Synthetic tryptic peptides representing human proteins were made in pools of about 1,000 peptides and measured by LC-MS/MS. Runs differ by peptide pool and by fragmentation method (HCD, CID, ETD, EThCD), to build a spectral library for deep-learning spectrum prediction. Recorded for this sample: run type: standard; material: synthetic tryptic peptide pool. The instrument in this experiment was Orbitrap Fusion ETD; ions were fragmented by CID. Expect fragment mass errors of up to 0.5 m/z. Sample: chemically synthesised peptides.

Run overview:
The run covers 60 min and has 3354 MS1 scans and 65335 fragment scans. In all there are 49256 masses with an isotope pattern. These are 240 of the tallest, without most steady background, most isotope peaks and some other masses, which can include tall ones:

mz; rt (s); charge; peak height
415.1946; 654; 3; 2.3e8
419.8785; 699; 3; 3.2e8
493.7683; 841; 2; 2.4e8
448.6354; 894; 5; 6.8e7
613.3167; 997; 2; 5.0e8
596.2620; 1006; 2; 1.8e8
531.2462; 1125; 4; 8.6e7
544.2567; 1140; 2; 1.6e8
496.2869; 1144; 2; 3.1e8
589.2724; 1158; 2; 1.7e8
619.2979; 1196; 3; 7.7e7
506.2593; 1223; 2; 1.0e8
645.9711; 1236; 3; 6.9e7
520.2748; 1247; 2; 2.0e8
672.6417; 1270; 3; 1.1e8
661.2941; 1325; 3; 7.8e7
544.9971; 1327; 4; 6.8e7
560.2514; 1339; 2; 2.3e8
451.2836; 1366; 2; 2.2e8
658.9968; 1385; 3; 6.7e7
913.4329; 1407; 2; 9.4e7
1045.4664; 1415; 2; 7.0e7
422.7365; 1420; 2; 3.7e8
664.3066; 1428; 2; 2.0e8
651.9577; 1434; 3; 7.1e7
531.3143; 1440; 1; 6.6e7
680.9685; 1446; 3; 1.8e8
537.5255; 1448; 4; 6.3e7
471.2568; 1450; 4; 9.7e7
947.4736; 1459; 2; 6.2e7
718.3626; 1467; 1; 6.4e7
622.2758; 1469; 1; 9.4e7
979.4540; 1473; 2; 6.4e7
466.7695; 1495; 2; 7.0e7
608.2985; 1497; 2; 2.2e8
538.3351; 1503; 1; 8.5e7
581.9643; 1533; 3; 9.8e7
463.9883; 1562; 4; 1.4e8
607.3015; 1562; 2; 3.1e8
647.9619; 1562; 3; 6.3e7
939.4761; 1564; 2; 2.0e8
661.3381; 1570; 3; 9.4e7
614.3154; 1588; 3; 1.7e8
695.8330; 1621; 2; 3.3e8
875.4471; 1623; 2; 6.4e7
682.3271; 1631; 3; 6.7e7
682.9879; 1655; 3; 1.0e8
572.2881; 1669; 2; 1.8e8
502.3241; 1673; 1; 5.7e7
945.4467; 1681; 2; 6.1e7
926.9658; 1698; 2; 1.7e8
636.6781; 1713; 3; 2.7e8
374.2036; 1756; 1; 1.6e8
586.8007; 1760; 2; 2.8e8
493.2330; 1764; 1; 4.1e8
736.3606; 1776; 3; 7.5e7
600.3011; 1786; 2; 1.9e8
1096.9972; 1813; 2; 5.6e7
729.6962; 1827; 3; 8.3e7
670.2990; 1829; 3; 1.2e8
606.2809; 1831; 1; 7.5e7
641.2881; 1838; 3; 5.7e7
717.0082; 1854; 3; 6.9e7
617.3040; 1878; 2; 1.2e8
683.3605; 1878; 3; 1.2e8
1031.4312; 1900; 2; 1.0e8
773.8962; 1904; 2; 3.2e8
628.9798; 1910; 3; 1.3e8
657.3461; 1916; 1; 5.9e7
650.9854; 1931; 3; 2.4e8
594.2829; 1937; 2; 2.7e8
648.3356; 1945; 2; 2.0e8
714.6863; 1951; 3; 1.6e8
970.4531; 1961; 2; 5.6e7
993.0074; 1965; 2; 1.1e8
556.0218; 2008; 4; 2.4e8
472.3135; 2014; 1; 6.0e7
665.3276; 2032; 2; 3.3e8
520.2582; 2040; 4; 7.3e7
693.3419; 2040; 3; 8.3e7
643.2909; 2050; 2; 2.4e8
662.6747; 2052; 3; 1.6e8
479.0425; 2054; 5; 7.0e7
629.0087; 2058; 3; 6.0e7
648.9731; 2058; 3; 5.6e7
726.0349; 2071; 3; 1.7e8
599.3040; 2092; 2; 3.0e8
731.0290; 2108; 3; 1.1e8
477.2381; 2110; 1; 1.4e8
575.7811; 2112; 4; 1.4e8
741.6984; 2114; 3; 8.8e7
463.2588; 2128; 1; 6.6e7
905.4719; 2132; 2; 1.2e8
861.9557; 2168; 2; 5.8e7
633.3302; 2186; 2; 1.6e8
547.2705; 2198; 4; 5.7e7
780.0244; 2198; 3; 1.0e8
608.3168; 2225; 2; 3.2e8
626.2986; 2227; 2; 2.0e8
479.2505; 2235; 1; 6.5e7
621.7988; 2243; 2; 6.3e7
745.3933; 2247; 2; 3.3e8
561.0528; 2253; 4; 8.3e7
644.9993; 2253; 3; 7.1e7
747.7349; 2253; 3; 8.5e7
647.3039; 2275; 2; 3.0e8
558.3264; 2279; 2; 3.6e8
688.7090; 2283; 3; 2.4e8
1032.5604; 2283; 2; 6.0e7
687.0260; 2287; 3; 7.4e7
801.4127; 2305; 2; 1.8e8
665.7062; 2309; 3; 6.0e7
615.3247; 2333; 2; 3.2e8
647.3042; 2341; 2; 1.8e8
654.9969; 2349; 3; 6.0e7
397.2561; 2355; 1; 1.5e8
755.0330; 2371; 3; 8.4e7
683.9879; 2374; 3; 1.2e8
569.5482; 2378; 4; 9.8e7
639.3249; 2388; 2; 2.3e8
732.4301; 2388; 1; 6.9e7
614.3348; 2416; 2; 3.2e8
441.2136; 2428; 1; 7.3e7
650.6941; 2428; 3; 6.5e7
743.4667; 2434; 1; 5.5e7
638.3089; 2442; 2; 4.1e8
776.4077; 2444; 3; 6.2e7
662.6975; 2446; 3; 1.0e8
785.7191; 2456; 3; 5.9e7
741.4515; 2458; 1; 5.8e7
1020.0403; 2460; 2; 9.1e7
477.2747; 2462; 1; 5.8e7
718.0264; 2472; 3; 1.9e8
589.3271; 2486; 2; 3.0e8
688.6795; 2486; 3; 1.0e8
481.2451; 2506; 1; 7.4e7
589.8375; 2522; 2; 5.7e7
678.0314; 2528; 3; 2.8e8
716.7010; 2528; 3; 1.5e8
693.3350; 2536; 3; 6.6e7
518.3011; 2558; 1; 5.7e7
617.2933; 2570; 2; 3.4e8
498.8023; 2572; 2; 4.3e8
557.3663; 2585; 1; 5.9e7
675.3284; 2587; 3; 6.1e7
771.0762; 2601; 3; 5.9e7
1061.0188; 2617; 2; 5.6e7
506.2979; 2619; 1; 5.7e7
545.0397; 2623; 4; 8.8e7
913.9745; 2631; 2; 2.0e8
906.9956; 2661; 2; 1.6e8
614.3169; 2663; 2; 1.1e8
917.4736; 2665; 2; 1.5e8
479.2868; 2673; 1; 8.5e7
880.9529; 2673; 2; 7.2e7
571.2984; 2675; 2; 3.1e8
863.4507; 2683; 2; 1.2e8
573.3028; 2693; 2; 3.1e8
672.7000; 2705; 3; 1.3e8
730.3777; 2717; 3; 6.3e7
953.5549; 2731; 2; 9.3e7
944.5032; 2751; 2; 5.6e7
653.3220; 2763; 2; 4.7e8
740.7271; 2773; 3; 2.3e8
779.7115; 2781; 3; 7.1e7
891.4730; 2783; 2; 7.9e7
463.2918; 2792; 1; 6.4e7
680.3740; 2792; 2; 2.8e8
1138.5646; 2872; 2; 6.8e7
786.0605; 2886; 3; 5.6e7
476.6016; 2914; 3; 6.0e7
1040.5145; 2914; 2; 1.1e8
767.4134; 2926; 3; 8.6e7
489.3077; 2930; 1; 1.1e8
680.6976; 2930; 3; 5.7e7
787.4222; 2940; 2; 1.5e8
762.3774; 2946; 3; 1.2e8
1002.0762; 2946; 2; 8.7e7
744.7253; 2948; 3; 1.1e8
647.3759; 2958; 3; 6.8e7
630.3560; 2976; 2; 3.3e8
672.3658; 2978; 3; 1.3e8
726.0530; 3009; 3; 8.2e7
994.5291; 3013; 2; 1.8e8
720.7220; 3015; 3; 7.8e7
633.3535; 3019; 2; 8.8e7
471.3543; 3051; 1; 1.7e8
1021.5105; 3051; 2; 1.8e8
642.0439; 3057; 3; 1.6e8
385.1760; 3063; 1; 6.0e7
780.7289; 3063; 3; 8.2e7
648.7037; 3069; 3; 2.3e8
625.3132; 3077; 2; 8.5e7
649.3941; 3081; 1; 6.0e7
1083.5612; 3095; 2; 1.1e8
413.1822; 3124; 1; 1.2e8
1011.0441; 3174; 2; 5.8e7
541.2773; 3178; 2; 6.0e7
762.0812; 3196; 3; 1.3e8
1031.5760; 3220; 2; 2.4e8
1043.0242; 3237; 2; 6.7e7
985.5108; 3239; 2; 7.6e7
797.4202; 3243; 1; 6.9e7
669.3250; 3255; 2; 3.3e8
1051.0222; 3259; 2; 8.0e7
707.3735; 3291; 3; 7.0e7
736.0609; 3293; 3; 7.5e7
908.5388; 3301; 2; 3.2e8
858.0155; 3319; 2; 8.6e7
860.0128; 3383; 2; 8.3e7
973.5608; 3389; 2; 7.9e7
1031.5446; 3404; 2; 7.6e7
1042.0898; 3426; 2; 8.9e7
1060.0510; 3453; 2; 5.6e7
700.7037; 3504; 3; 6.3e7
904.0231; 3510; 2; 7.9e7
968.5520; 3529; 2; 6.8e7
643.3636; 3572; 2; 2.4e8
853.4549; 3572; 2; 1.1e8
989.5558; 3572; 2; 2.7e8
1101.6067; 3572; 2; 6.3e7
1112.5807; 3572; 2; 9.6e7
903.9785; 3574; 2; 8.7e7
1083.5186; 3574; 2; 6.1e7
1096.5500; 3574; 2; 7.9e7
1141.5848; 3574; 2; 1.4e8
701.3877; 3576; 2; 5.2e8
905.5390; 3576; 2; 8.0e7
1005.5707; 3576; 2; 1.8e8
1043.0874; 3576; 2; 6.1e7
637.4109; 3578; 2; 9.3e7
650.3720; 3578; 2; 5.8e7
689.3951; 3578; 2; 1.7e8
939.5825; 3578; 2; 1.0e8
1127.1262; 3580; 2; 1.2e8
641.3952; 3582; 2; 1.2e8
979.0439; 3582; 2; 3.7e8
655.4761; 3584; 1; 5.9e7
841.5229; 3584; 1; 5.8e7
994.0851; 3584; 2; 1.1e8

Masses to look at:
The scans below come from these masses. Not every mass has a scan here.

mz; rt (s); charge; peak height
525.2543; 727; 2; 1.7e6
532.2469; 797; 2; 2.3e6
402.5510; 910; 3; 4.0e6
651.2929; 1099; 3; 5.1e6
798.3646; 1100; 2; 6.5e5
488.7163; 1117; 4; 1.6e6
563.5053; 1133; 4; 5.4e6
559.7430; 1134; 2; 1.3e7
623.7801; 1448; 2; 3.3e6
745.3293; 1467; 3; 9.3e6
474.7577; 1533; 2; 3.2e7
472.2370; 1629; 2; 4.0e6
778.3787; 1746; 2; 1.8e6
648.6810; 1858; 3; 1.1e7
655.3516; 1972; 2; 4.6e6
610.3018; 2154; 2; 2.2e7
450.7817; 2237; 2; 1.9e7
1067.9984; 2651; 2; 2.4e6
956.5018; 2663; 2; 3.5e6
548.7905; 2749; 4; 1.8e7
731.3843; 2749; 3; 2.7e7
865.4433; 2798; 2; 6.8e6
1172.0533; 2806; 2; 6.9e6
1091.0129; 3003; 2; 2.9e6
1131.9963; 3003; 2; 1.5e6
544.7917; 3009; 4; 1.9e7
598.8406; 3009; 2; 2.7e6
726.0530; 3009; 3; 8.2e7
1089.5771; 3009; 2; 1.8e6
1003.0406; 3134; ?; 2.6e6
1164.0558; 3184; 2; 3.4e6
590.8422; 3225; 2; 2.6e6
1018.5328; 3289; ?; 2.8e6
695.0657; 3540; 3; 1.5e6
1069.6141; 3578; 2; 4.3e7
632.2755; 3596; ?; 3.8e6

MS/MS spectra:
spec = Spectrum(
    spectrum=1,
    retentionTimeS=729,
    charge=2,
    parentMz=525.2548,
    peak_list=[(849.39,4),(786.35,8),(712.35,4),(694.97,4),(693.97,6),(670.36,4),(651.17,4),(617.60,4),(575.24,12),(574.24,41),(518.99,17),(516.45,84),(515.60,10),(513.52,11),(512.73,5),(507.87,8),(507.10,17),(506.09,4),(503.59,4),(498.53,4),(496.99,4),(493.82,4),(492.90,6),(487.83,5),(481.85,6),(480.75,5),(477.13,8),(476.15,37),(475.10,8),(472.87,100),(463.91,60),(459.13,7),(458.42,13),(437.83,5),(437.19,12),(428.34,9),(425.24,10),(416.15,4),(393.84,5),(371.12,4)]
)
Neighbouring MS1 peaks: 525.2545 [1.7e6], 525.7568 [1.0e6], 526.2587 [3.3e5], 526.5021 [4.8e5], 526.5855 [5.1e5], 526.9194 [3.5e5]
Possible peptides:
1) SLHHVPDSAS: 99%
Peak identities:
m/z 476.15: y(5)
m/z 575.24: y(6)
m/z 712.35: y(7)
m/z 849.39: y(8)
m/z 425.24: y(8)++
m/z 481.85: y(9)++
m/z 475.10: b(4)
m/z 574.24: b(5)
m/z 786.35: b(7)
m/z 437.19: b(8)++
m/z 472.87: b(9)++ or y(9)-H2O++
m/z 516.45: precursor-H2O++
m/z 477.13: y(5) iso1

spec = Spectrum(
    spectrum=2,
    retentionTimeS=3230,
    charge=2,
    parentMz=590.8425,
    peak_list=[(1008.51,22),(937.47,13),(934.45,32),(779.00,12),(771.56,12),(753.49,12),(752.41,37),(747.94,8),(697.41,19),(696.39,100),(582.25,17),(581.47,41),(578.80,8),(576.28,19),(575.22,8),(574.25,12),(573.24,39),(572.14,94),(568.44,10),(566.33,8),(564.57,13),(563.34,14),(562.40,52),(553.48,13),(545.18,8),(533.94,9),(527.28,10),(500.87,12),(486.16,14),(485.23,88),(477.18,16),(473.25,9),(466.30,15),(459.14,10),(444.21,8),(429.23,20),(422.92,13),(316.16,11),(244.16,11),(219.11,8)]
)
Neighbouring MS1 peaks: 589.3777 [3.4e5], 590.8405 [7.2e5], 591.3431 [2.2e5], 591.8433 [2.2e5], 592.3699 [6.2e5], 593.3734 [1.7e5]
Possible peptides:
1) ALMLPAVLQAPG: 90%
Peak identities:
m/z 244.16: y(3)
m/z 485.23: y(5)
m/z 752.41: y(8)
m/z 316.16: b(3)
m/z 429.23: b(4)
m/z 696.39: b(7)
m/z 937.47: b(9)
m/z 1008.51: b(10)
m/z 566.33: y(6)-H2O
m/z 581.47: precursor-H2O++
m/z 486.16: y(5) iso1
m/z 697.41: b(7) iso1
m/z 753.49: y(8) iso1

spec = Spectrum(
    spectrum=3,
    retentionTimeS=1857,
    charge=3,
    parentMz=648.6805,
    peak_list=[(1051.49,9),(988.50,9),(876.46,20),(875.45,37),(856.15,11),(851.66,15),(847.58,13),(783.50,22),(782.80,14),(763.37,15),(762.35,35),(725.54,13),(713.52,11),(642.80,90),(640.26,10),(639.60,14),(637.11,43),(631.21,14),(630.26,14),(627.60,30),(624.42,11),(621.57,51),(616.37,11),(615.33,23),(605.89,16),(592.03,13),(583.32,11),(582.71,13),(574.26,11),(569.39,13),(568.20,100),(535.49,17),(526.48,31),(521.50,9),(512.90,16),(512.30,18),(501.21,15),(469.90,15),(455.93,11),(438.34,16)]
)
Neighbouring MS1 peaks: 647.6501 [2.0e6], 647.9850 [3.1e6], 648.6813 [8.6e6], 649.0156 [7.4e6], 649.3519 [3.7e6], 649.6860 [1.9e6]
Possible peptides:
1) HDNGQKYLIIM[Oxidation]NPGISK: 90%
Peak identities:
m/z 501.21: y(5)
m/z 615.33: y(6)
m/z 762.35: y(7)
m/z 875.45: y(8)
m/z 438.34: y(8)++
m/z 988.50: y(9)
m/z 535.49: b(9)++
m/z 592.03: b(10)++
m/z 856.15: b(15)++
m/z 469.90: b(8)-H2O++
m/z 713.52: b(12)-H2O++
m/z 642.80: precursor-H2O+++
m/z 616.37: y(6) iso1
m/z 763.37: y(7) iso1
m/z 876.46: y(8) iso1

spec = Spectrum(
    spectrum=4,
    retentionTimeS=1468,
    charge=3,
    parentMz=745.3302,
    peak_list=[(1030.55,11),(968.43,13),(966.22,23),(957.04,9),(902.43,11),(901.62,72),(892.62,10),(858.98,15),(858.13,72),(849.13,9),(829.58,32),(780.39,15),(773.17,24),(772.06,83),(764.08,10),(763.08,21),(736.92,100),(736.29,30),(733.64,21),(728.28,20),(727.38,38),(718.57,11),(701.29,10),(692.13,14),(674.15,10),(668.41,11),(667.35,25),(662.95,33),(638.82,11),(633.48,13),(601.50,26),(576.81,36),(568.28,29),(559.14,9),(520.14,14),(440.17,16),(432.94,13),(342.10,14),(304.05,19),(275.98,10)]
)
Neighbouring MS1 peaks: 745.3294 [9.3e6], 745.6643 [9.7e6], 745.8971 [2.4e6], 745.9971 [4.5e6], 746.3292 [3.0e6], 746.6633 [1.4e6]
Possible peptides:
1) C[Pyro-carbamidomethyl]C[Carbamidomethyl]ESGDAFNNKSTLVQHQR: 90%
Peak identities:
m/z 440.17: y(3)
m/z 568.28: y(4)
m/z 667.35: y(5)
m/z 780.39: y(6)
m/z 968.43: y(8)
m/z 662.95: y(11)++
m/z 736.29: y(12)++
m/z 772.06: y(13)++
m/z 829.58: y(14)++
m/z 858.13: y(15)++
m/z 901.62: y(16)++
m/z 601.50: y(16)+++
m/z 304.05: b(2)
m/z 520.14: b(4)
m/z 692.13: b(6)
m/z 1030.55: b(18)++
m/z 559.14: b(5)-H2O
m/z 674.15: b(6)-H2O
m/z 275.98: a(2)
m/z 727.38: y(12)-H2O++ or b(13)++
m/z 763.08: b(7) or y(13)-H2O++
m/z 966.22: y(17)++ or b(17)++
m/z 668.41: y(5) iso1

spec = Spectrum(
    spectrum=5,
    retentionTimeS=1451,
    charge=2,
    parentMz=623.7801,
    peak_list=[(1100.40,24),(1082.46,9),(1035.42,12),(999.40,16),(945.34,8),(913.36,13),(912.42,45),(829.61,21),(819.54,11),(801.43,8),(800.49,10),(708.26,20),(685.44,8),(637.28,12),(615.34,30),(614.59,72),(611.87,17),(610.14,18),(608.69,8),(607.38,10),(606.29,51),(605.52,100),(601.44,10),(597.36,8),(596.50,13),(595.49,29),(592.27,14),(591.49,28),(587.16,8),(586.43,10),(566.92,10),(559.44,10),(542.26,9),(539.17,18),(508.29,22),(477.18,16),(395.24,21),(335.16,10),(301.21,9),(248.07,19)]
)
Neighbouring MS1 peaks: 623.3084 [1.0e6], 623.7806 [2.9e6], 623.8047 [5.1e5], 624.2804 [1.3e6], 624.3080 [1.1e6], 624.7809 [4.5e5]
Possible peptides:
1) LHC[Carbamidomethyl]PEAGFSTQ: 99%
Peak identities:
m/z 248.07: y(2)
m/z 335.16: y(3)
m/z 539.17: y(5)
m/z 610.14: y(6)
m/z 508.29: b(4)
m/z 637.28: b(5)
m/z 708.26: b(6)
m/z 912.42: b(8)
m/z 999.40: b(9)
m/z 1100.40: b(10)
m/z 1082.46: b(10)-H2O
m/z 614.59: precursor-H2O++
m/z 913.36: b(8) iso1

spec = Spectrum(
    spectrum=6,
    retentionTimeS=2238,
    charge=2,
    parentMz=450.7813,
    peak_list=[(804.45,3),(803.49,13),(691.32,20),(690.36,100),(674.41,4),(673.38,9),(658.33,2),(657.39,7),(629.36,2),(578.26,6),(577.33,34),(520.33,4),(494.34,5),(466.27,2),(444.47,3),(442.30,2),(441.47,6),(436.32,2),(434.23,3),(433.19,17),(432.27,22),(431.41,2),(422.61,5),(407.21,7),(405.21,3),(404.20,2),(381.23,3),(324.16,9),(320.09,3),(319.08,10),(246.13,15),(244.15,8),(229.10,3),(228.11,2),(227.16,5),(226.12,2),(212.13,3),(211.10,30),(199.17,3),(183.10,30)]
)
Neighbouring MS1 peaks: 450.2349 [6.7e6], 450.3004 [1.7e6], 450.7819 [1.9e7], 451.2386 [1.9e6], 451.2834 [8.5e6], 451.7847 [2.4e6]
Possible peptides:
1) PLLGIYPK: 99%
Peak identities:
m/z 244.15: y(2)
m/z 407.21: y(3)
m/z 520.33: y(4)
m/z 577.33: y(5)
m/z 690.36: y(6)
m/z 803.49: y(7)
m/z 211.10: b(2)
m/z 324.16: b(3)
m/z 381.23: b(4)
m/z 494.34: b(5)
m/z 657.39: b(6)
m/z 226.12: y(2)-H2O
m/z 227.16: y(2)-NH3
m/z 673.38: y(6)-NH3
m/z 183.10: a(2)
m/z 578.26: y(5) iso1
m/z 658.33: b(6) iso1
m/z 674.41: y(6)-NH3 iso1
m/z 691.32: y(6) iso1
m/z 804.45: y(7) iso1

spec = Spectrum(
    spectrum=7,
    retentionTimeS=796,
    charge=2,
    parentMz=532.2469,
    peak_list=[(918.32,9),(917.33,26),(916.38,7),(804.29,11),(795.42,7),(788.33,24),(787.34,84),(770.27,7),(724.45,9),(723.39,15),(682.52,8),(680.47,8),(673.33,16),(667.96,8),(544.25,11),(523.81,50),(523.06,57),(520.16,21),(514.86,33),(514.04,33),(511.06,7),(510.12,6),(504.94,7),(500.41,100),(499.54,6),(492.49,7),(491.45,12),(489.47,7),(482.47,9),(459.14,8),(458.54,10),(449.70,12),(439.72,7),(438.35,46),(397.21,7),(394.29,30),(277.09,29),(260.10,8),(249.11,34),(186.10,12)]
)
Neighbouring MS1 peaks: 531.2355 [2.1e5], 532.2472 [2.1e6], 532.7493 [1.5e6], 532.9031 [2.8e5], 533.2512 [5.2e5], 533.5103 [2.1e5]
Possible peptides:
1) FENEM[Oxidation]HLK: 99%
Peak identities:
m/z 260.10: y(2)
m/z 397.21: y(3)
m/z 544.25: y(4)
m/z 673.33: y(5)
m/z 787.34: y(6)
m/z 394.29: y(6)++
m/z 916.38: y(7)
m/z 277.09: b(2)
m/z 520.16: b(4)
m/z 804.29: b(6)
m/z 917.33: b(7)
m/z 770.27: y(6)-NH3
m/z 449.70: y(7)-H2O++
m/z 249.11: a(2)
m/z 459.14: b(7)++ or y(7)++
m/z 523.06: precursor-H2O++
m/z 788.33: y(6) iso1
m/z 918.32: b(7) iso1

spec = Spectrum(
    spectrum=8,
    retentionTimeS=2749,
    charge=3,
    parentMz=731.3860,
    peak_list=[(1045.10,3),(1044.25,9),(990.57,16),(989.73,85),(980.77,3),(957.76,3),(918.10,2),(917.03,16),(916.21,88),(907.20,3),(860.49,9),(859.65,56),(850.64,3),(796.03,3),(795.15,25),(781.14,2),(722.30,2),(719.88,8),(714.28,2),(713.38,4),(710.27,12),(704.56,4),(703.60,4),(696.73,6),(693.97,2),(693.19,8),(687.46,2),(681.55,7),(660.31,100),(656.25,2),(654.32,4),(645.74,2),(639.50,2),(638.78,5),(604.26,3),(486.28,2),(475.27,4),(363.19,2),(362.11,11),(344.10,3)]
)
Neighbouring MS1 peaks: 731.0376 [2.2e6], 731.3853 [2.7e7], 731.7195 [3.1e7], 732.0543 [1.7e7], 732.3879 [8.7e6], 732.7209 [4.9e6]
Possible peptides:
1) DVM[Oxidation]LENLALLTSLDVHHQK: 90%
Peak identities:
m/z 645.74: y(11)++
m/z 681.55: y(12)++
m/z 795.15: y(14)++
m/z 859.65: y(15)++
m/z 916.21: y(16)++
m/z 989.73: y(17)++
m/z 660.31: y(17)+++
m/z 693.19: y(18)+++
m/z 362.11: b(3)
m/z 475.27: b(4)
m/z 604.26: b(5)
m/z 850.64: y(15)-H2O++
m/z 344.10: b(3)-H2O
m/z 363.19: b(3) iso1

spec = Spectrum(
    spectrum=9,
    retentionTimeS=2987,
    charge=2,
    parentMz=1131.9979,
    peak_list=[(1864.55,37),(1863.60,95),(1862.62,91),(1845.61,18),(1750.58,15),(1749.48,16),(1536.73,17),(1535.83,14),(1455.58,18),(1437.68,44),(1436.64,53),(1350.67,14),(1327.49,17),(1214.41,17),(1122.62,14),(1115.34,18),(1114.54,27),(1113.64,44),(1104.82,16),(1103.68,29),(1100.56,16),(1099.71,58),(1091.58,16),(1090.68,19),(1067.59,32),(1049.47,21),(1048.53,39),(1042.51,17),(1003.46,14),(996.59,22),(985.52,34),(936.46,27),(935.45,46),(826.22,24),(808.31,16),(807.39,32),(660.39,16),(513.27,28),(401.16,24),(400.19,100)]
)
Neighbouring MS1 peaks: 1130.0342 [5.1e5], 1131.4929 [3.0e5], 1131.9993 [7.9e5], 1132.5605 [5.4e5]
Possible peptides:
1) MCCMQMVSSDVLQM[Oxidation]FLPQR: 90%
Peak identities:
m/z 400.19: y(3)
m/z 513.27: y(4)
m/z 660.39: y(5)
m/z 807.39: y(6)
m/z 935.45: y(7)
m/z 1048.53: y(8)
m/z 1436.64: y(12)
m/z 1535.83: y(13)
m/z 401.16: y(3) iso1
m/z 808.31: y(6) iso1
m/z 936.46: y(7) iso1
m/z 1049.47: y(8) iso1
m/z 1437.68: y(12) iso1
m/z 1536.73: y(13) iso1

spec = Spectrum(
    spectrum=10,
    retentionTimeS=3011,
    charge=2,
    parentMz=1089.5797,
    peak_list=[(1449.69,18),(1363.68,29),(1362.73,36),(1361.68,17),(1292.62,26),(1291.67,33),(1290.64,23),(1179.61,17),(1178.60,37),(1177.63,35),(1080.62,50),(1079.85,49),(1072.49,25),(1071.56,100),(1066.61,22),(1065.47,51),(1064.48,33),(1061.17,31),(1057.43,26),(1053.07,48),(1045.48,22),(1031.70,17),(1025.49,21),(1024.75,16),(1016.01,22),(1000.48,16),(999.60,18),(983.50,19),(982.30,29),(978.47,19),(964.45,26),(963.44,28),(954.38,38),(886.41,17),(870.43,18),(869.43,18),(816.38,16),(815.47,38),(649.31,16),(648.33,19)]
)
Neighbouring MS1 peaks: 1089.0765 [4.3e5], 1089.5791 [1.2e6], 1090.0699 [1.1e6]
Possible peptides:
1) DVMLENLALLTSLDVHHQK as its M+2 isotope: 75%
2) DVMLENLALLTSLDVHHQ[Deamidated]K as its M+1 isotope: 10%
3) none of these: 15%
The extra dalton could be deamidation or an isotope peak.
Peak identities (top candidate):
m/z 648.33: y(5)
m/z 963.44: y(8)
m/z 1064.48: y(9)
m/z 1177.63: y(10)
m/z 1290.64: y(11)
m/z 1361.68: y(12)
m/z 815.47: b(7)
m/z 886.41: b(8)
m/z 999.60: b(9)
m/z 869.43: b(8)-NH3
m/z 1079.85: precursor-H2O++
m/z 816.38: b(7) iso1

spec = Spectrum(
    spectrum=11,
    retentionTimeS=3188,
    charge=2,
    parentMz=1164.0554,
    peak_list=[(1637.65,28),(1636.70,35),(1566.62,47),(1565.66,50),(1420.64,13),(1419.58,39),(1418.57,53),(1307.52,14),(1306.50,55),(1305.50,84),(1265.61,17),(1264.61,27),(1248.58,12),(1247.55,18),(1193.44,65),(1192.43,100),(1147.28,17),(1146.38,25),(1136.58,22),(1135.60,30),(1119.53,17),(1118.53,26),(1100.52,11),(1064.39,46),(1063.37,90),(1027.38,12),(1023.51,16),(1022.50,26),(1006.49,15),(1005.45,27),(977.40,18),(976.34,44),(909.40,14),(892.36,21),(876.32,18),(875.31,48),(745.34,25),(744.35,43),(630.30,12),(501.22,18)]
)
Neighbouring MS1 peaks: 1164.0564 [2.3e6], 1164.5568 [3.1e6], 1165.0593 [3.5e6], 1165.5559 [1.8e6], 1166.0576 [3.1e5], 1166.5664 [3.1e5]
Possible peptides:
1) VLNSNYAFLLESTMNEYYR: 99%
Peak identities:
m/z 501.22: y(3)
m/z 630.30: y(4)
m/z 875.31: y(6)
m/z 976.34: y(7)
m/z 1063.37: y(8)
m/z 1192.43: y(9)
m/z 1305.50: y(10)
m/z 1418.57: y(11)
m/z 1565.66: y(12)
m/z 1636.70: y(13)
m/z 909.40: b(8)
m/z 1022.50: b(9)
m/z 1135.60: b(10)
m/z 1264.61: b(11)
m/z 892.36: b(8)-NH3
m/z 1005.45: b(9)-NH3
m/z 1118.53: b(10)-NH3
m/z 1247.55: b(11)-NH3
m/z 744.35: y(5) or b(7)-H2O
m/z 876.32: y(6) iso1
m/z 977.40: y(7) iso1
m/z 1006.49: b(9)-NH3 iso1
m/z 1023.51: b(9) iso1
m/z 1064.39: y(8) iso1
m/z 1119.53: b(10)-NH3 iso1
m/z 1136.58: b(10) iso1
m/z 1193.44: y(9) iso1
m/z 1248.58: b(11)-NH3 iso1
m/z 1265.61: b(11) iso1
m/z 1306.50: y(10) iso1
m/z 1419.58: y(11) iso1
m/z 1566.62: y(12) iso1
m/z 1637.65: y(13) iso1

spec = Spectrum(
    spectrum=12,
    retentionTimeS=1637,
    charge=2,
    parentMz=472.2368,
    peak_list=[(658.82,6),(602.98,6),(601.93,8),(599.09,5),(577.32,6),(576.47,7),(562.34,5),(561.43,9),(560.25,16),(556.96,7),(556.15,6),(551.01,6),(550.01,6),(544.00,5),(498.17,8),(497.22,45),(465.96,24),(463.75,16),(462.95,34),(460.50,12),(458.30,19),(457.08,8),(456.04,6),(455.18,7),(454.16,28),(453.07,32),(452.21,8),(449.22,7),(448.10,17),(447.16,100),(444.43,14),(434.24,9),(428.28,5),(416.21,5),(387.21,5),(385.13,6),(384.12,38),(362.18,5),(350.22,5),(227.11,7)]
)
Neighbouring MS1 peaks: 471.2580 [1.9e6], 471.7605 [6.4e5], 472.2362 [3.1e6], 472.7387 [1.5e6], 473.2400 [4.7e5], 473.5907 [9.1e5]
Possible peptides:
1) YGYLPPPH: 99%
Peak identities:
m/z 350.22: y(3)
m/z 447.16: y(4)
m/z 560.25: y(5)
m/z 384.12: b(3)
m/z 497.22: b(4)
m/z 462.95: precursor-H2O++
m/z 385.13: b(3) iso1
m/z 448.10: y(4) iso1
m/z 498.17: b(4) iso1

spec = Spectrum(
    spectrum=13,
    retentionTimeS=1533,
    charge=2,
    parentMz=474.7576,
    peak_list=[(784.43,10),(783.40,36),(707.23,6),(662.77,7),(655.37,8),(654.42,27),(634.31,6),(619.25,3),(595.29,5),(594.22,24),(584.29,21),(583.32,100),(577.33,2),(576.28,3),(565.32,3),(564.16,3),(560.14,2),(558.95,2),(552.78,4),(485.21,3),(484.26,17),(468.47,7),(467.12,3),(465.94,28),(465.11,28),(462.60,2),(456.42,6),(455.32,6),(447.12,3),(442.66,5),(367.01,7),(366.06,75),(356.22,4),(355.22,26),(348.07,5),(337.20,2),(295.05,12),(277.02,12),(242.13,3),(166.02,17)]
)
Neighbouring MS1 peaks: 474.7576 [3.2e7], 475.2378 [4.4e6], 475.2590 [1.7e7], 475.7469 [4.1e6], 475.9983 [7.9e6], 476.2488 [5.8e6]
Possible peptides:
1) KLIEVAEM[Oxidation]: 99%
Peak identities:
m/z 166.02: y(1)
m/z 295.05: y(2)
m/z 366.06: y(3)
m/z 465.11: y(4)
m/z 594.22: y(5)
m/z 707.23: y(6)
m/z 242.13: b(2)
m/z 355.22: b(3)
m/z 484.26: b(4)
m/z 583.32: b(5)
m/z 654.42: b(6)
m/z 783.40: b(7)
m/z 277.02: y(2)-H2O
m/z 348.07: y(3)-H2O
m/z 447.12: y(4)-H2O
m/z 576.28: y(5)-H2O
m/z 337.20: b(3)-H2O
m/z 565.32: b(5)-H2O
m/z 465.94: precursor-H2O++
m/z 356.22: b(3) iso1
m/z 367.01: y(3) iso1
m/z 485.21: b(4) iso1
m/z 584.29: b(5) iso1
m/z 595.29: y(5) iso1
m/z 655.37: b(6) iso1
m/z 784.43: b(7) iso1

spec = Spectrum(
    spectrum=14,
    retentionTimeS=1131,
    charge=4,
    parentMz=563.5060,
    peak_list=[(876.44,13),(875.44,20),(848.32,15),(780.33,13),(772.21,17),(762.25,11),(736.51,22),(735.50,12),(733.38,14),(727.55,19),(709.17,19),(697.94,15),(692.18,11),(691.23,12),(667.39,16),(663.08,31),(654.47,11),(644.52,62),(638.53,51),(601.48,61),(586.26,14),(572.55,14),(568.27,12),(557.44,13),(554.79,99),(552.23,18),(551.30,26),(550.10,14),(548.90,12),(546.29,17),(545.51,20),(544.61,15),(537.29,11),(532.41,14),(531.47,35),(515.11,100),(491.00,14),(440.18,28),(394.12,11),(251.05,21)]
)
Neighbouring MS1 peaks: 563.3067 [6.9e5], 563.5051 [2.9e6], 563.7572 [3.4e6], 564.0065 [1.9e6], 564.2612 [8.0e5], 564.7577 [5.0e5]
Relative to scan 4, the neutral mass is about 17.03 Da heavier. The peaks in common include scan 4's y(3), y(4), y(5), y(11)++, y(13)++ and y(16)+++. Moved by the same mass: scan 4's b(4) to 537.29, b(6) to 709.17.
Possible peptides:
1) C[Carbamidomethyl]C[Carbamidomethyl]ESGDAFNNKSTLVQHQR: 99%
Peak identities:
m/z 440.18: y(3)
m/z 568.27: y(4)
m/z 667.39: y(5)
m/z 548.90: y(9)++
m/z 663.08: y(11)++
m/z 772.21: y(13)++
m/z 515.11: y(13)+++
m/z 572.55: y(15)+++
m/z 601.48: y(16)+++
m/z 644.52: y(17)+++
m/z 697.94: y(18)+++
m/z 537.29: b(4)
m/z 709.17: b(6)
m/z 551.30: y(4)-NH3
m/z 691.23: b(6)-H2O
m/z 736.51: y(12)++ or b(13)++
m/z 780.33: y(6) or b(7)

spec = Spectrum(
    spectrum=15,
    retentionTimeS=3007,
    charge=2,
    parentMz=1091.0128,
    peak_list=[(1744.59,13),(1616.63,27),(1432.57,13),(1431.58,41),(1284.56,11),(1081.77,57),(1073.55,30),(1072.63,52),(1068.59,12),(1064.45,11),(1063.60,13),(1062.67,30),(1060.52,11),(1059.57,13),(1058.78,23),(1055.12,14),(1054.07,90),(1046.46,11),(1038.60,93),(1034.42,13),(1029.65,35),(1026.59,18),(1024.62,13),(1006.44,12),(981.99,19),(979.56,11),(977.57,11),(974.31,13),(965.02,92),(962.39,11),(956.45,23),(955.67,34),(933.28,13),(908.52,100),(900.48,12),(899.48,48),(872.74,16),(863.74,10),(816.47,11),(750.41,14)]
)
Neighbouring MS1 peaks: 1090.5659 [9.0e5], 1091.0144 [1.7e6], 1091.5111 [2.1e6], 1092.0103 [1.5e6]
Possible peptides:
1) EYLEEIEQHLM[Oxidation]GQQALFS: 99%
Peak identities:
m/z 750.41: y(7)
m/z 1026.59: y(17)++
m/z 1034.42: b(8)
m/z 1284.56: b(10)
m/z 1431.58: b(11)
m/z 1616.63: b(13)
m/z 1744.59: b(14)
m/z 908.52: b(15)++
m/z 965.02: b(16)++
m/z 1038.60: b(17)++
m/z 1006.44: a(8)
m/z 1081.77: precursor-H2O++
m/z 1432.57: b(11) iso1

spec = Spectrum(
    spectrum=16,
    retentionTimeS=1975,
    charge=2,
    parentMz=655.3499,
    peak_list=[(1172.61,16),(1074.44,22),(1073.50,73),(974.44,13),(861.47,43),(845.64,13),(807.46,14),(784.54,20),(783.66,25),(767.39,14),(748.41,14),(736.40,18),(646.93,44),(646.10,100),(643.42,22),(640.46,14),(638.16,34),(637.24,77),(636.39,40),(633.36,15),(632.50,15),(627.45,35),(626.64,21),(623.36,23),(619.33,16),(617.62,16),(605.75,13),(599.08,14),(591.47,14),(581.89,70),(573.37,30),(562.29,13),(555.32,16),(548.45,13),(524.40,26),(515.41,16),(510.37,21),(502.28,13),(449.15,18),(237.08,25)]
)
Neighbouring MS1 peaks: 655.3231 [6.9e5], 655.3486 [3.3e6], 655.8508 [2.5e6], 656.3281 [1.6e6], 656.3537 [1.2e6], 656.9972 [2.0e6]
Possible peptides:
1) HVVKNGLLWDE: 99%
Peak identities:
m/z 449.15: y(3)
m/z 562.29: y(4)
m/z 974.44: y(8)
m/z 1073.50: y(9)
m/z 1172.61: y(10)
m/z 237.08: b(2)
m/z 748.41: b(7)
m/z 861.47: b(8)
m/z 524.40: b(9)++
m/z 581.89: b(10)++
m/z 646.10: precursor-H2O++
m/z 1074.44: y(9) iso1

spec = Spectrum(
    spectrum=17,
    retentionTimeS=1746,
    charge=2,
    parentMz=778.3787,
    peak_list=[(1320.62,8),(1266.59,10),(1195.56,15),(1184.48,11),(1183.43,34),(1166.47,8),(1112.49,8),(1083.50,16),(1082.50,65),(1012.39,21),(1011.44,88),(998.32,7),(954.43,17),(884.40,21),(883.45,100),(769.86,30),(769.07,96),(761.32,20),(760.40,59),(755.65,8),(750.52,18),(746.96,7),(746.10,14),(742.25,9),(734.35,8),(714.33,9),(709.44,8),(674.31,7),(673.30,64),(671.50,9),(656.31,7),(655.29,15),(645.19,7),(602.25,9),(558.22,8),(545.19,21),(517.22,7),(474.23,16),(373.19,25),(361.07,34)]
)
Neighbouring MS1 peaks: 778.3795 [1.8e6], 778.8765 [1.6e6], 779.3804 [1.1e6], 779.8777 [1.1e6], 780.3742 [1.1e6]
Possible peptides:
1) C[Carbamidomethyl]EALAGAPLDNAPKE: 99%
Peak identities:
m/z 373.19: y(3)
m/z 558.22: y(5)
m/z 883.45: y(8)
m/z 954.43: y(9)
m/z 1011.44: y(10)
m/z 1082.50: y(11)
m/z 1195.56: y(12)
m/z 1266.59: y(13)
m/z 361.07: b(3)
m/z 474.23: b(4)
m/z 545.19: b(5)
m/z 602.25: b(6)
m/z 998.32: b(10)
m/z 1112.49: b(11)
m/z 1183.43: b(12)
m/z 1166.47: b(12)-NH3
m/z 517.22: a(5)
m/z 645.19: a(7)
m/z 655.29: b(7)-H2O or y(6)-H2O
m/z 673.30: y(6) or b(7)
m/z 769.07: precursor-H2O++
m/z 884.40: y(8) iso1
m/z 1012.39: y(10) iso1
m/z 1083.50: y(11) iso1
m/z 1184.48: b(12) iso1

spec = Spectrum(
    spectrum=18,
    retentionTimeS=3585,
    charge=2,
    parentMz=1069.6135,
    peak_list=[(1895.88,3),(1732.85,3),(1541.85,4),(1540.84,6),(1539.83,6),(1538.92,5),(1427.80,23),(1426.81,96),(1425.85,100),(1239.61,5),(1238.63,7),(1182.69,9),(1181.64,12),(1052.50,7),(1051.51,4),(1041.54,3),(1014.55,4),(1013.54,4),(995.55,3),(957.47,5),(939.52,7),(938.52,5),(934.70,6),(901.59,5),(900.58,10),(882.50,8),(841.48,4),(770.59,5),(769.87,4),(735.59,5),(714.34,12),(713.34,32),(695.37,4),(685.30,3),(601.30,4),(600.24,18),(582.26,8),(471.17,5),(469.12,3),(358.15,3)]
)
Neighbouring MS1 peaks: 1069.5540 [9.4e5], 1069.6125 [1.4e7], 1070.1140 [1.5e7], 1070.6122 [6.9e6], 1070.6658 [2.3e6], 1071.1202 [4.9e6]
Possible peptides:
1) LELEIPFDPAIPLLGIYPK: 90%
Peak identities:
m/z 900.58: y(8)
m/z 1181.64: y(11)
m/z 695.37: b(6)
m/z 957.47: b(8)
m/z 1238.63: b(11)
m/z 882.50: y(8)-H2O
m/z 995.55: y(9)-H2O
m/z 1425.85: y(13)-H2O
m/z 713.34: y(13)-H2O++
m/z 901.59: y(8) iso1
m/z 1182.69: y(11) iso1
m/z 1239.61: b(11) iso1
m/z 1426.81: y(13)-H2O iso1

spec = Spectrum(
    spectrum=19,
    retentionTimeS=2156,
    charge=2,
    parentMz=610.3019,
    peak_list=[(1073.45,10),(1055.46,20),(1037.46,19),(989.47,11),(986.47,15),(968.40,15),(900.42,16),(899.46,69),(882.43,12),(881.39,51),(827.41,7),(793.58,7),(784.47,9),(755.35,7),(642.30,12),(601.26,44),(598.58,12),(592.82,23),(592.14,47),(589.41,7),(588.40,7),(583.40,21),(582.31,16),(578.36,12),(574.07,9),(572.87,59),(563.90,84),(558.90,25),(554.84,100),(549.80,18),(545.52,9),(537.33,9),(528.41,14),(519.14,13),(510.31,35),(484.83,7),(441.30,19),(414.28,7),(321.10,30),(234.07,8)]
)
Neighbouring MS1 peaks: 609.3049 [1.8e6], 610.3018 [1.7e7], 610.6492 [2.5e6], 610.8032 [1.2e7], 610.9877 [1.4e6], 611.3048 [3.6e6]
Possible peptides:
1) ETSFIHAISSAG: 99%
Peak identities:
m/z 234.07: y(3)
m/z 321.10: y(4)
m/z 642.30: y(7)
m/z 755.35: y(8)
m/z 989.47: y(10)
m/z 578.36: b(5)
m/z 899.46: b(8)
m/z 986.47: b(9)
m/z 1073.45: b(10)
m/z 572.87: b(11)++
m/z 881.39: b(8)-H2O
m/z 968.40: b(9)-H2O
m/z 484.83: b(9)-H2O++
m/z 1055.46: b(10)-H2O
m/z 601.26: precursor-H2O++
m/z 882.43: b(8)-H2O iso1
m/z 900.42: b(8) iso1

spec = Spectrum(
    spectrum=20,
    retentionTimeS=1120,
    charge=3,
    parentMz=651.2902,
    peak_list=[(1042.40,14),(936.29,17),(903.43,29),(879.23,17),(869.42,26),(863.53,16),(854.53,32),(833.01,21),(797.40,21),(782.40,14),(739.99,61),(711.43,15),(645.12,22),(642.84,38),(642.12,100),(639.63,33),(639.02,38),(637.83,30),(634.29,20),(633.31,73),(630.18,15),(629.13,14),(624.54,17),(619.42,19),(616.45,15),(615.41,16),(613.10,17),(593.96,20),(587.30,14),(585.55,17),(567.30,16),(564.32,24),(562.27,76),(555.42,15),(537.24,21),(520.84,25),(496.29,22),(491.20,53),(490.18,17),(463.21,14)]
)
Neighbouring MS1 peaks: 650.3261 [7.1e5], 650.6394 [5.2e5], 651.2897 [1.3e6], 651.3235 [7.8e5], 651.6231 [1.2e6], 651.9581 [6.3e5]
Possible peptides:
1) RC[Carbamidomethyl]SEC[Carbamidomethyl]GEGFSQSAHLAR: 99%
Peak identities:
m/z 496.29: y(4)
m/z 567.30: y(5)
m/z 782.40: y(7)
m/z 869.42: y(8)
m/z 537.24: y(10)++
m/z 630.18: y(12)++
m/z 879.23: b(7)
m/z 936.29: b(8)
m/z 585.55: b(10)++
m/z 797.40: b(14)++

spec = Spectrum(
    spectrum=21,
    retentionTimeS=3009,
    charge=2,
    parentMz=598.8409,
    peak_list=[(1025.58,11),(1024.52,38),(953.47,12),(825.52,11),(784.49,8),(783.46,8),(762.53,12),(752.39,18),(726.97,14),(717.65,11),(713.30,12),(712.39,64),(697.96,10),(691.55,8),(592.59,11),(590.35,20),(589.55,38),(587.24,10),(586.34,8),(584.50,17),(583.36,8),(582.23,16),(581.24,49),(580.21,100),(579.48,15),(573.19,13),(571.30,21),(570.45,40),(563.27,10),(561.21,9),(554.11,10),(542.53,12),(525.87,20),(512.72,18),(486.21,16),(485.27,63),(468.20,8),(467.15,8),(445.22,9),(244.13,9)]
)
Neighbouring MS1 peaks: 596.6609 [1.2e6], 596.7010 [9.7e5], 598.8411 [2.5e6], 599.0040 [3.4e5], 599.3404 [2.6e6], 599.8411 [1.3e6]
Against scan 2, the neutral mass is about 16.00 Da heavier. Recurring here: that scan's y(3), y(5) and y(8). Shifted by that mass: that scan's b(4) to 445.22, b(7) to 712.39, b(9) to 953.47, b(10) to 1024.52.
Possible peptides:
1) ALM[Oxidation]LPAVLQAPG: 99%
Peak identities:
m/z 244.13: y(3)
m/z 485.27: y(5)
m/z 752.39: y(8)
m/z 445.22: b(4)
m/z 712.39: b(7)
m/z 825.52: b(8)
m/z 953.47: b(9)
m/z 1024.52: b(10)
m/z 467.15: y(5)-H2O
m/z 468.20: y(5)-NH3
m/z 589.55: precursor-H2O++
m/z 486.21: y(5) iso1
m/z 713.30: b(7) iso1
m/z 1025.58: b(10) iso1

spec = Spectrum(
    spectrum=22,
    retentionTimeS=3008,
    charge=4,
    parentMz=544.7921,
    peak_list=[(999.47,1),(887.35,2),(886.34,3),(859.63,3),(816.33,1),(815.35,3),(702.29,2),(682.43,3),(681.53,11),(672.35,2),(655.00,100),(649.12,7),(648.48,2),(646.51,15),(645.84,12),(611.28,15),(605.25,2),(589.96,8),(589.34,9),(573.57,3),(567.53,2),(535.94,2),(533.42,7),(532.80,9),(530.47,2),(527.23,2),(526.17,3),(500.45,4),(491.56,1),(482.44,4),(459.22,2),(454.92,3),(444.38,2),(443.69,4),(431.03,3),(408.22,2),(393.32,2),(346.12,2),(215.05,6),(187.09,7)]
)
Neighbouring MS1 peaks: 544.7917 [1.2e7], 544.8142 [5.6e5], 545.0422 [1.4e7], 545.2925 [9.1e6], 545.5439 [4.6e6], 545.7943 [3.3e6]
Relative to scan 8, this peptide measures about 16.00 Da lighter. Recurring here: that scan's y(11)++, y(12)++ and y(15)++. Moved by the same mass, divided by the ion's charge: scan 8's b(3) to 346.12, b(4) to 459.22, y(17)+++ to 655.00.
Possible peptides:
1) DVMLENLALLTSLDVHHQK: 99%
Peak identities:
m/z 648.48: y(5)
m/z 482.44: y(8)++
m/z 532.80: y(9)++
m/z 589.34: y(10)++
m/z 393.32: y(10)+++
m/z 645.84: y(11)++
m/z 681.53: y(12)++
m/z 859.63: y(15)++
m/z 573.57: y(15)+++
m/z 611.28: y(16)+++
m/z 655.00: y(17)+++
m/z 215.05: b(2)
m/z 346.12: b(3)
m/z 459.22: b(4)
m/z 702.29: b(6)
m/z 815.35: b(7)
m/z 886.34: b(8)
m/z 999.47: b(9)
m/z 500.45: b(9)++
m/z 187.09: a(2)
m/z 816.33: b(7) iso1
m/z 887.35: b(8) iso1

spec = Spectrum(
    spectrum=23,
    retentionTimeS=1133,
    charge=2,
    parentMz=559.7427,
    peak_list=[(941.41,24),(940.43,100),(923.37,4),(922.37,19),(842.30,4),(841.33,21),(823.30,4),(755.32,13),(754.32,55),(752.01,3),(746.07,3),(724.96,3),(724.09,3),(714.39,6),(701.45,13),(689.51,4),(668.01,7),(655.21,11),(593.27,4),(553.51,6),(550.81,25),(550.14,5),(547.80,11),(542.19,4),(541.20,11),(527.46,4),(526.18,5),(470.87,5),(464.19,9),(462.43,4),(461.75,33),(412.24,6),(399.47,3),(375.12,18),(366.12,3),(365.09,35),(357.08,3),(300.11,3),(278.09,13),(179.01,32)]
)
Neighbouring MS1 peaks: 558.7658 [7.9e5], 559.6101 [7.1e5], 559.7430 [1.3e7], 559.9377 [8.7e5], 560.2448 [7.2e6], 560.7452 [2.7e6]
Possible peptides:
1) HSEATEVSVC[Carbamidomethyl]: 99%
Peak identities:
m/z 179.01: y(1)
m/z 278.09: y(2)
m/z 365.09: y(3)
m/z 464.19: y(4)
m/z 593.27: y(5)
m/z 526.18: b(5)
m/z 655.21: b(6)
m/z 754.32: b(7)
m/z 841.33: b(8)
m/z 940.43: b(9)
m/z 823.30: b(8)-H2O
m/z 922.37: b(9)-H2O
m/z 461.75: b(9)-H2O++
m/z 550.81: precursor-H2O++
m/z 366.12: y(3) iso1
m/z 755.32: b(7) iso1
m/z 842.30: b(8) iso1
m/z 923.37: b(9)-H2O iso1
m/z 941.41: b(9) iso1

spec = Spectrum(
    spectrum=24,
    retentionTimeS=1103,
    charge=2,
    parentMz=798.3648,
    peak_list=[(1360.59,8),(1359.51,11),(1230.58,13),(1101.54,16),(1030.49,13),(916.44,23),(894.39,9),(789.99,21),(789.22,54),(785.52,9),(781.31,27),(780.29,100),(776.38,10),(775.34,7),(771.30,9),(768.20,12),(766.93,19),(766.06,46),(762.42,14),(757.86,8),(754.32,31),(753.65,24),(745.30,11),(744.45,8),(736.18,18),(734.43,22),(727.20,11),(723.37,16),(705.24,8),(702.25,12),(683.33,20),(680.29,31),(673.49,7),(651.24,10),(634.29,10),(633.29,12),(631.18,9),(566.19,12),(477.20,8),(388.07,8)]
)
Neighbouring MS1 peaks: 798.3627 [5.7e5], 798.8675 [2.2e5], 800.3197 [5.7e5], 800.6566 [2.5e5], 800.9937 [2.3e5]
Possible peptides:
1) TESGQKATLNAEEM[Oxidation]A: 99%
Peak identities:
m/z 566.19: y(5)
m/z 680.29: y(6)
m/z 894.39: y(8)
m/z 683.33: y(13)++
m/z 631.18: b(6)
m/z 702.25: b(7)
m/z 916.44: b(9)
m/z 1030.49: b(10)
m/z 1101.54: b(11)
m/z 1230.58: b(12)
m/z 1359.51: b(13)
m/z 754.32: b(14)++
m/z 477.20: y(4)-H2O
m/z 776.38: y(7)-NH3
m/z 789.22: precursor-H2O++
m/z 1360.59: b(13) iso1

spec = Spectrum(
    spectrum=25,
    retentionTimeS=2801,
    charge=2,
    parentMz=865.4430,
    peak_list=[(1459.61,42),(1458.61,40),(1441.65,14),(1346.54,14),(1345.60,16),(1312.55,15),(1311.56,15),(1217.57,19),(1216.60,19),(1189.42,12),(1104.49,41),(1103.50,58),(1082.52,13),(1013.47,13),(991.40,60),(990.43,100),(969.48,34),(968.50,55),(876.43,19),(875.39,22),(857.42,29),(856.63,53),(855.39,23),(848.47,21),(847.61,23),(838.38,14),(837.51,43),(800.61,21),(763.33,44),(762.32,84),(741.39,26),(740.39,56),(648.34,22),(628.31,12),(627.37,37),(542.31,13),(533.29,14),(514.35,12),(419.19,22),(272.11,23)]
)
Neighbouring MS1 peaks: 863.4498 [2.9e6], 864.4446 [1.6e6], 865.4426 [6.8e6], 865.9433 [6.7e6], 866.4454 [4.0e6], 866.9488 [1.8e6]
Possible peptides:
1) GVEVEIIDINDNFPR: 99%
Peak identities:
m/z 272.11: y(2)
m/z 419.19: y(3)
m/z 533.29: y(4)
m/z 648.34: y(5)
m/z 762.32: y(6)
m/z 875.39: y(7)
m/z 990.43: y(8)
m/z 1103.50: y(9)
m/z 1216.60: y(10)
m/z 1345.60: y(11)
m/z 514.35: b(5)
m/z 627.37: b(6)
m/z 740.39: b(7)
m/z 855.39: b(8)
m/z 968.50: b(9)
m/z 1082.52: b(10)
m/z 1311.56: b(12)
m/z 1458.61: b(13)
m/z 1441.65: b(13)-NH3
m/z 856.63: precursor-H2O++
m/z 628.31: b(6) iso1
m/z 741.39: b(7) iso1
m/z 763.33: y(6) iso1
m/z 969.48: b(9) iso1
m/z 991.40: y(8) iso1
m/z 1104.49: y(9) iso1
m/z 1312.55: b(12) iso1
m/z 1346.54: y(11) iso1
m/z 1459.61: b(13) iso1

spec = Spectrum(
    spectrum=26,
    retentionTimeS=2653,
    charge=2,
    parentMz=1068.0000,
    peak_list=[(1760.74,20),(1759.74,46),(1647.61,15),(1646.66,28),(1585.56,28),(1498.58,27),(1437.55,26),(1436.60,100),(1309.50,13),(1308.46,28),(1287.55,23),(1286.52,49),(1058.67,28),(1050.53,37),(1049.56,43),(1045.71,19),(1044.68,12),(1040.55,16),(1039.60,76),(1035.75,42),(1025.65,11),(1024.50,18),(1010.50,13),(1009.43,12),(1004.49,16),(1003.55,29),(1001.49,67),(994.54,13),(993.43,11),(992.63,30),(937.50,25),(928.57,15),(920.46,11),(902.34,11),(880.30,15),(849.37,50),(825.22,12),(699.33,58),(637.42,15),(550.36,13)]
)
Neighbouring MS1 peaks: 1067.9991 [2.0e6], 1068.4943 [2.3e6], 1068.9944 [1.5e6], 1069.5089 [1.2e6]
Possible peptides:
1) LHLWSPDPC[Carbamidomethyl]SDQPLLNQD: 99%
Peak identities:
m/z 699.33: y(6)
m/z 1286.52: y(11)
m/z 1498.58: y(13)
m/z 1585.56: y(14)
m/z 550.36: b(4)
m/z 637.42: b(5)
m/z 849.37: b(7)
m/z 1308.46: b(11)
m/z 1436.60: b(12)
m/z 1646.66: b(14)
m/z 1759.74: b(15)
m/z 937.50: b(16)++
m/z 1001.49: b(17)++
m/z 1287.55: y(11) iso1
m/z 1309.50: b(11) iso1
m/z 1437.55: b(12) iso1
m/z 1647.61: b(14) iso1
m/z 1760.74: b(15) iso1

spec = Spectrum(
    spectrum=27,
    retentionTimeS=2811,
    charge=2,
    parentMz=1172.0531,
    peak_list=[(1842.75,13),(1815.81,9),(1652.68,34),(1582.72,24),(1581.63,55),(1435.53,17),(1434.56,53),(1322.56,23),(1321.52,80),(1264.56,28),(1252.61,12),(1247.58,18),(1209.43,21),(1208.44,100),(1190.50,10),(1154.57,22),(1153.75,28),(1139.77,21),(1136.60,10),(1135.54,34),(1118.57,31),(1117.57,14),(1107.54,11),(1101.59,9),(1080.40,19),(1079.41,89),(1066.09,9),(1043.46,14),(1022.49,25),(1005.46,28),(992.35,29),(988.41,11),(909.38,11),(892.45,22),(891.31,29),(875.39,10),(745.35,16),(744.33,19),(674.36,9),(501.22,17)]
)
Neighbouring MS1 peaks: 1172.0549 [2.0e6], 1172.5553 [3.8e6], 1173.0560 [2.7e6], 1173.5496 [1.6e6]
Compared with scan 11, this peptide measures about 16.00 Da heavier. Shared peaks include scan 11's b(8), b(9), b(10), b(11) and y(3). Moved by the same mass: that scan's y(6) to 891.31, y(7) to 992.35, y(8) to 1079.41, y(9) to 1208.44, y(10) to 1321.52.
Possible peptides:
1) VLNSNYAFLLESTM[Oxidation]NEYYR: 99%
Peak identities:
m/z 501.22: y(3)
m/z 891.31: y(6)
m/z 992.35: y(7)
m/z 1079.41: y(8)
m/z 1208.44: y(9)
m/z 1321.52: y(10)
m/z 1434.56: y(11)
m/z 1581.63: y(12)
m/z 1652.68: y(13)
m/z 1815.81: y(14)
m/z 1066.09: y(17)++
m/z 909.38: b(8)
m/z 1022.49: b(9)
m/z 1135.54: b(10)
m/z 1264.56: b(11)
m/z 1842.75: b(16)
m/z 1190.50: y(9)-H2O
m/z 674.36: b(6)-NH3
m/z 1005.46: b(9)-NH3
m/z 1117.57: b(10)-H2O
m/z 1118.57: b(10)-NH3
m/z 1247.58: b(11)-NH3
m/z 1107.54: a(10)
m/z 744.33: y(5) or b(7)-H2O
m/z 1080.40: y(8) iso1
m/z 1136.60: b(10) iso1
m/z 1209.43: y(9) iso1
m/z 1322.56: y(10) iso1
m/z 1435.53: y(11) iso1

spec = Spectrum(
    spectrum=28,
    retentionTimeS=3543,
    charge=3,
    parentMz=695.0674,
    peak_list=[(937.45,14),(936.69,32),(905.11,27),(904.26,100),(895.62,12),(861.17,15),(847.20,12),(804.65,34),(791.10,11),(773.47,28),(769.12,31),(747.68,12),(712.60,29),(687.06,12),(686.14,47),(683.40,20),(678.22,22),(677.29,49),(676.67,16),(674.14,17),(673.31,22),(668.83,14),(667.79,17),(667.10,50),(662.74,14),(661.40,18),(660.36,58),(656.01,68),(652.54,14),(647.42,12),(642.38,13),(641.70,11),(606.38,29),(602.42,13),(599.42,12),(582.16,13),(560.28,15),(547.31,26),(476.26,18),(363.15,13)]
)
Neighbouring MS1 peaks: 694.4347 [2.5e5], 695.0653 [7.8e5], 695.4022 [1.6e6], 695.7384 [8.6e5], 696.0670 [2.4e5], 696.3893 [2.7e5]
Possible peptides:
1) INLSLHYLEQVIIALSEK: 90%
Peak identities:
m/z 363.15: y(3)
m/z 476.26: y(4)
m/z 547.31: y(5)
m/z 660.36: y(6)
m/z 773.47: y(7)
m/z 606.38: b(10)++
m/z 656.01: b(11)++
m/z 712.60: b(12)++
m/z 769.12: b(13)++
m/z 804.65: b(14)++
m/z 861.17: b(15)++
m/z 904.26: b(16)++
m/z 642.38: y(6)-H2O
m/z 895.62: b(16)-H2O++

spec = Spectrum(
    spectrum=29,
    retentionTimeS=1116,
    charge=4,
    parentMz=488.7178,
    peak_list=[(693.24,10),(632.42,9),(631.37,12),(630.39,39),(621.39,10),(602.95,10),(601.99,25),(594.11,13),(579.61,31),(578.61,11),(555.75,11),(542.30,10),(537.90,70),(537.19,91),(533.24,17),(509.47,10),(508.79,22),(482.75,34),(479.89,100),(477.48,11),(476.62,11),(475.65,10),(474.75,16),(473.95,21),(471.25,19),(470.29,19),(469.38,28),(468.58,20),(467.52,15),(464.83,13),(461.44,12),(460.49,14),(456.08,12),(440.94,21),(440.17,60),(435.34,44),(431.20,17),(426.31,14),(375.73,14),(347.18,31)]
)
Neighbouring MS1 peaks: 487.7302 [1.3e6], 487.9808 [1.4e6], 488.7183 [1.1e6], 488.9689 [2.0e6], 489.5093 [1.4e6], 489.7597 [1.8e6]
Possible peptides:
1) RC[Carbamidomethyl]SEC[Carbamidomethyl]GEGFSQSAHLAR: 90%
Peak identities:
m/z 435.34: y(8)++
m/z 508.79: y(9)++
m/z 537.19: y(10)++
m/z 601.99: y(11)++
m/z 630.39: y(12)++
m/z 533.24: b(4)
m/z 347.18: b(5)++
m/z 375.73: b(6)++
m/z 440.17: b(7)++
m/z 542.30: b(9)++
m/z 693.24: b(5) or b(12)++

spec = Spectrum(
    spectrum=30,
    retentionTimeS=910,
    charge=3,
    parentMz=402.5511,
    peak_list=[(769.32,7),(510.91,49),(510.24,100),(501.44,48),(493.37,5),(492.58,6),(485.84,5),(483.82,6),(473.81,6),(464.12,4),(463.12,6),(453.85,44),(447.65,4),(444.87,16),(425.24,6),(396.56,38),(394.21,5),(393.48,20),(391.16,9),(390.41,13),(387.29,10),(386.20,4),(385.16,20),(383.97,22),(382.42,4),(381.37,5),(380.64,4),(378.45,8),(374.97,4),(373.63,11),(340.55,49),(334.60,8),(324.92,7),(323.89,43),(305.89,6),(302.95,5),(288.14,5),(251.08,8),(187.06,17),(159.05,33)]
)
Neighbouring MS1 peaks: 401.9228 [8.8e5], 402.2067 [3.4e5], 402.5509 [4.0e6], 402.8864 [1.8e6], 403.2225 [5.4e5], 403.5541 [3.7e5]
Possible peptides:
1) SVLHTNEHLR: 99%
Peak identities:
m/z 288.14: y(2)
m/z 425.24: y(3)
m/z 769.32: y(6)
m/z 453.85: y(7)++
m/z 510.24: y(8)++
m/z 340.55: y(8)+++
m/z 373.63: y(9)+++
m/z 187.06: b(2)
m/z 391.16: b(7)++
m/z 444.87: y(7)-H2O++
m/z 501.44: y(8)-H2O++
m/z 159.05: a(2)
m/z 396.56: precursor-H2O+++

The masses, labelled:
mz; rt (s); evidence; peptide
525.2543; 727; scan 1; SLHHVPDSAS
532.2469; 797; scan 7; FENEM[Oxidation]HLK
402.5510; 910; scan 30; SVLHTNEHLR
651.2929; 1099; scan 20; RC[Carbamidomethyl]SEC[Carbamidomethyl]GEGFSQSAHLAR
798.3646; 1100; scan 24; TESGQKATLNAEEM[Oxidation]A
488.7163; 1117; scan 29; RC[Carbamidomethyl]SEC[Carbamidomethyl]GEGFSQSAHLAR
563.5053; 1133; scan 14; C[Carbamidomethyl]C[Carbamidomethyl]ESGDAFNNKSTLVQHQR
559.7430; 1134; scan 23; HSEATEVSVC[Carbamidomethyl]
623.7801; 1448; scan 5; LHC[Carbamidomethyl]PEAGFSTQ
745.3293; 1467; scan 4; C[Pyro-carbamidomethyl]C[Carbamidomethyl]ESGDAFNNKSTLVQHQR
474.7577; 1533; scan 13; KLIEVAEM[Oxidation]
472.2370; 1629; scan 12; YGYLPPPH
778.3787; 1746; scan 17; C[Carbamidomethyl]EALAGAPLDNAPKE
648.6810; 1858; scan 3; HDNGQKYLIIM[Oxidation]NPGISK
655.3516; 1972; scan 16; HVVKNGLLWDE
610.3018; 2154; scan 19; ETSFIHAISSAG
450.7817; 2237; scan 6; PLLGIYPK
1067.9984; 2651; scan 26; LHLWSPDPC[Carbamidomethyl]SDQPLLNQD
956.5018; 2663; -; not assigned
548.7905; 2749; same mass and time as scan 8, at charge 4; DVM[Oxidation]LENLALLTSLDVHHQK
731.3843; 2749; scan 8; DVM[Oxidation]LENLALLTSLDVHHQK
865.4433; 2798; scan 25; GVEVEIIDINDNFPR
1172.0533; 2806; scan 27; VLNSNYAFLLESTM[Oxidation]NEYYR
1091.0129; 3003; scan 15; EYLEEIEQHLM[Oxidation]GQQALFS
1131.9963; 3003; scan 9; MCCMQMVSSDVLQM[Oxidation]FLPQR
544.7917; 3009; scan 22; DVMLENLALLTSLDVHHQK
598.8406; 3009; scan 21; ALM[Oxidation]LPAVLQAPG
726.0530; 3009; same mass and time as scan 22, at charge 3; DVMLENLALLTSLDVHHQK
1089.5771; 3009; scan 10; DVMLENLALLTSLDVHHQK as its M+2 isotope (uncertain)
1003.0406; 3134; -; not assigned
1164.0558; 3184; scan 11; VLNSNYAFLLESTMNEYYR
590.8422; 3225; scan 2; ALMLPAVLQAPG
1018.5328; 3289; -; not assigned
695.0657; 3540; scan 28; INLSLHYLEQVIIALSEK
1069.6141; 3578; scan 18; LELEIPFDPAIPLLGIYPK
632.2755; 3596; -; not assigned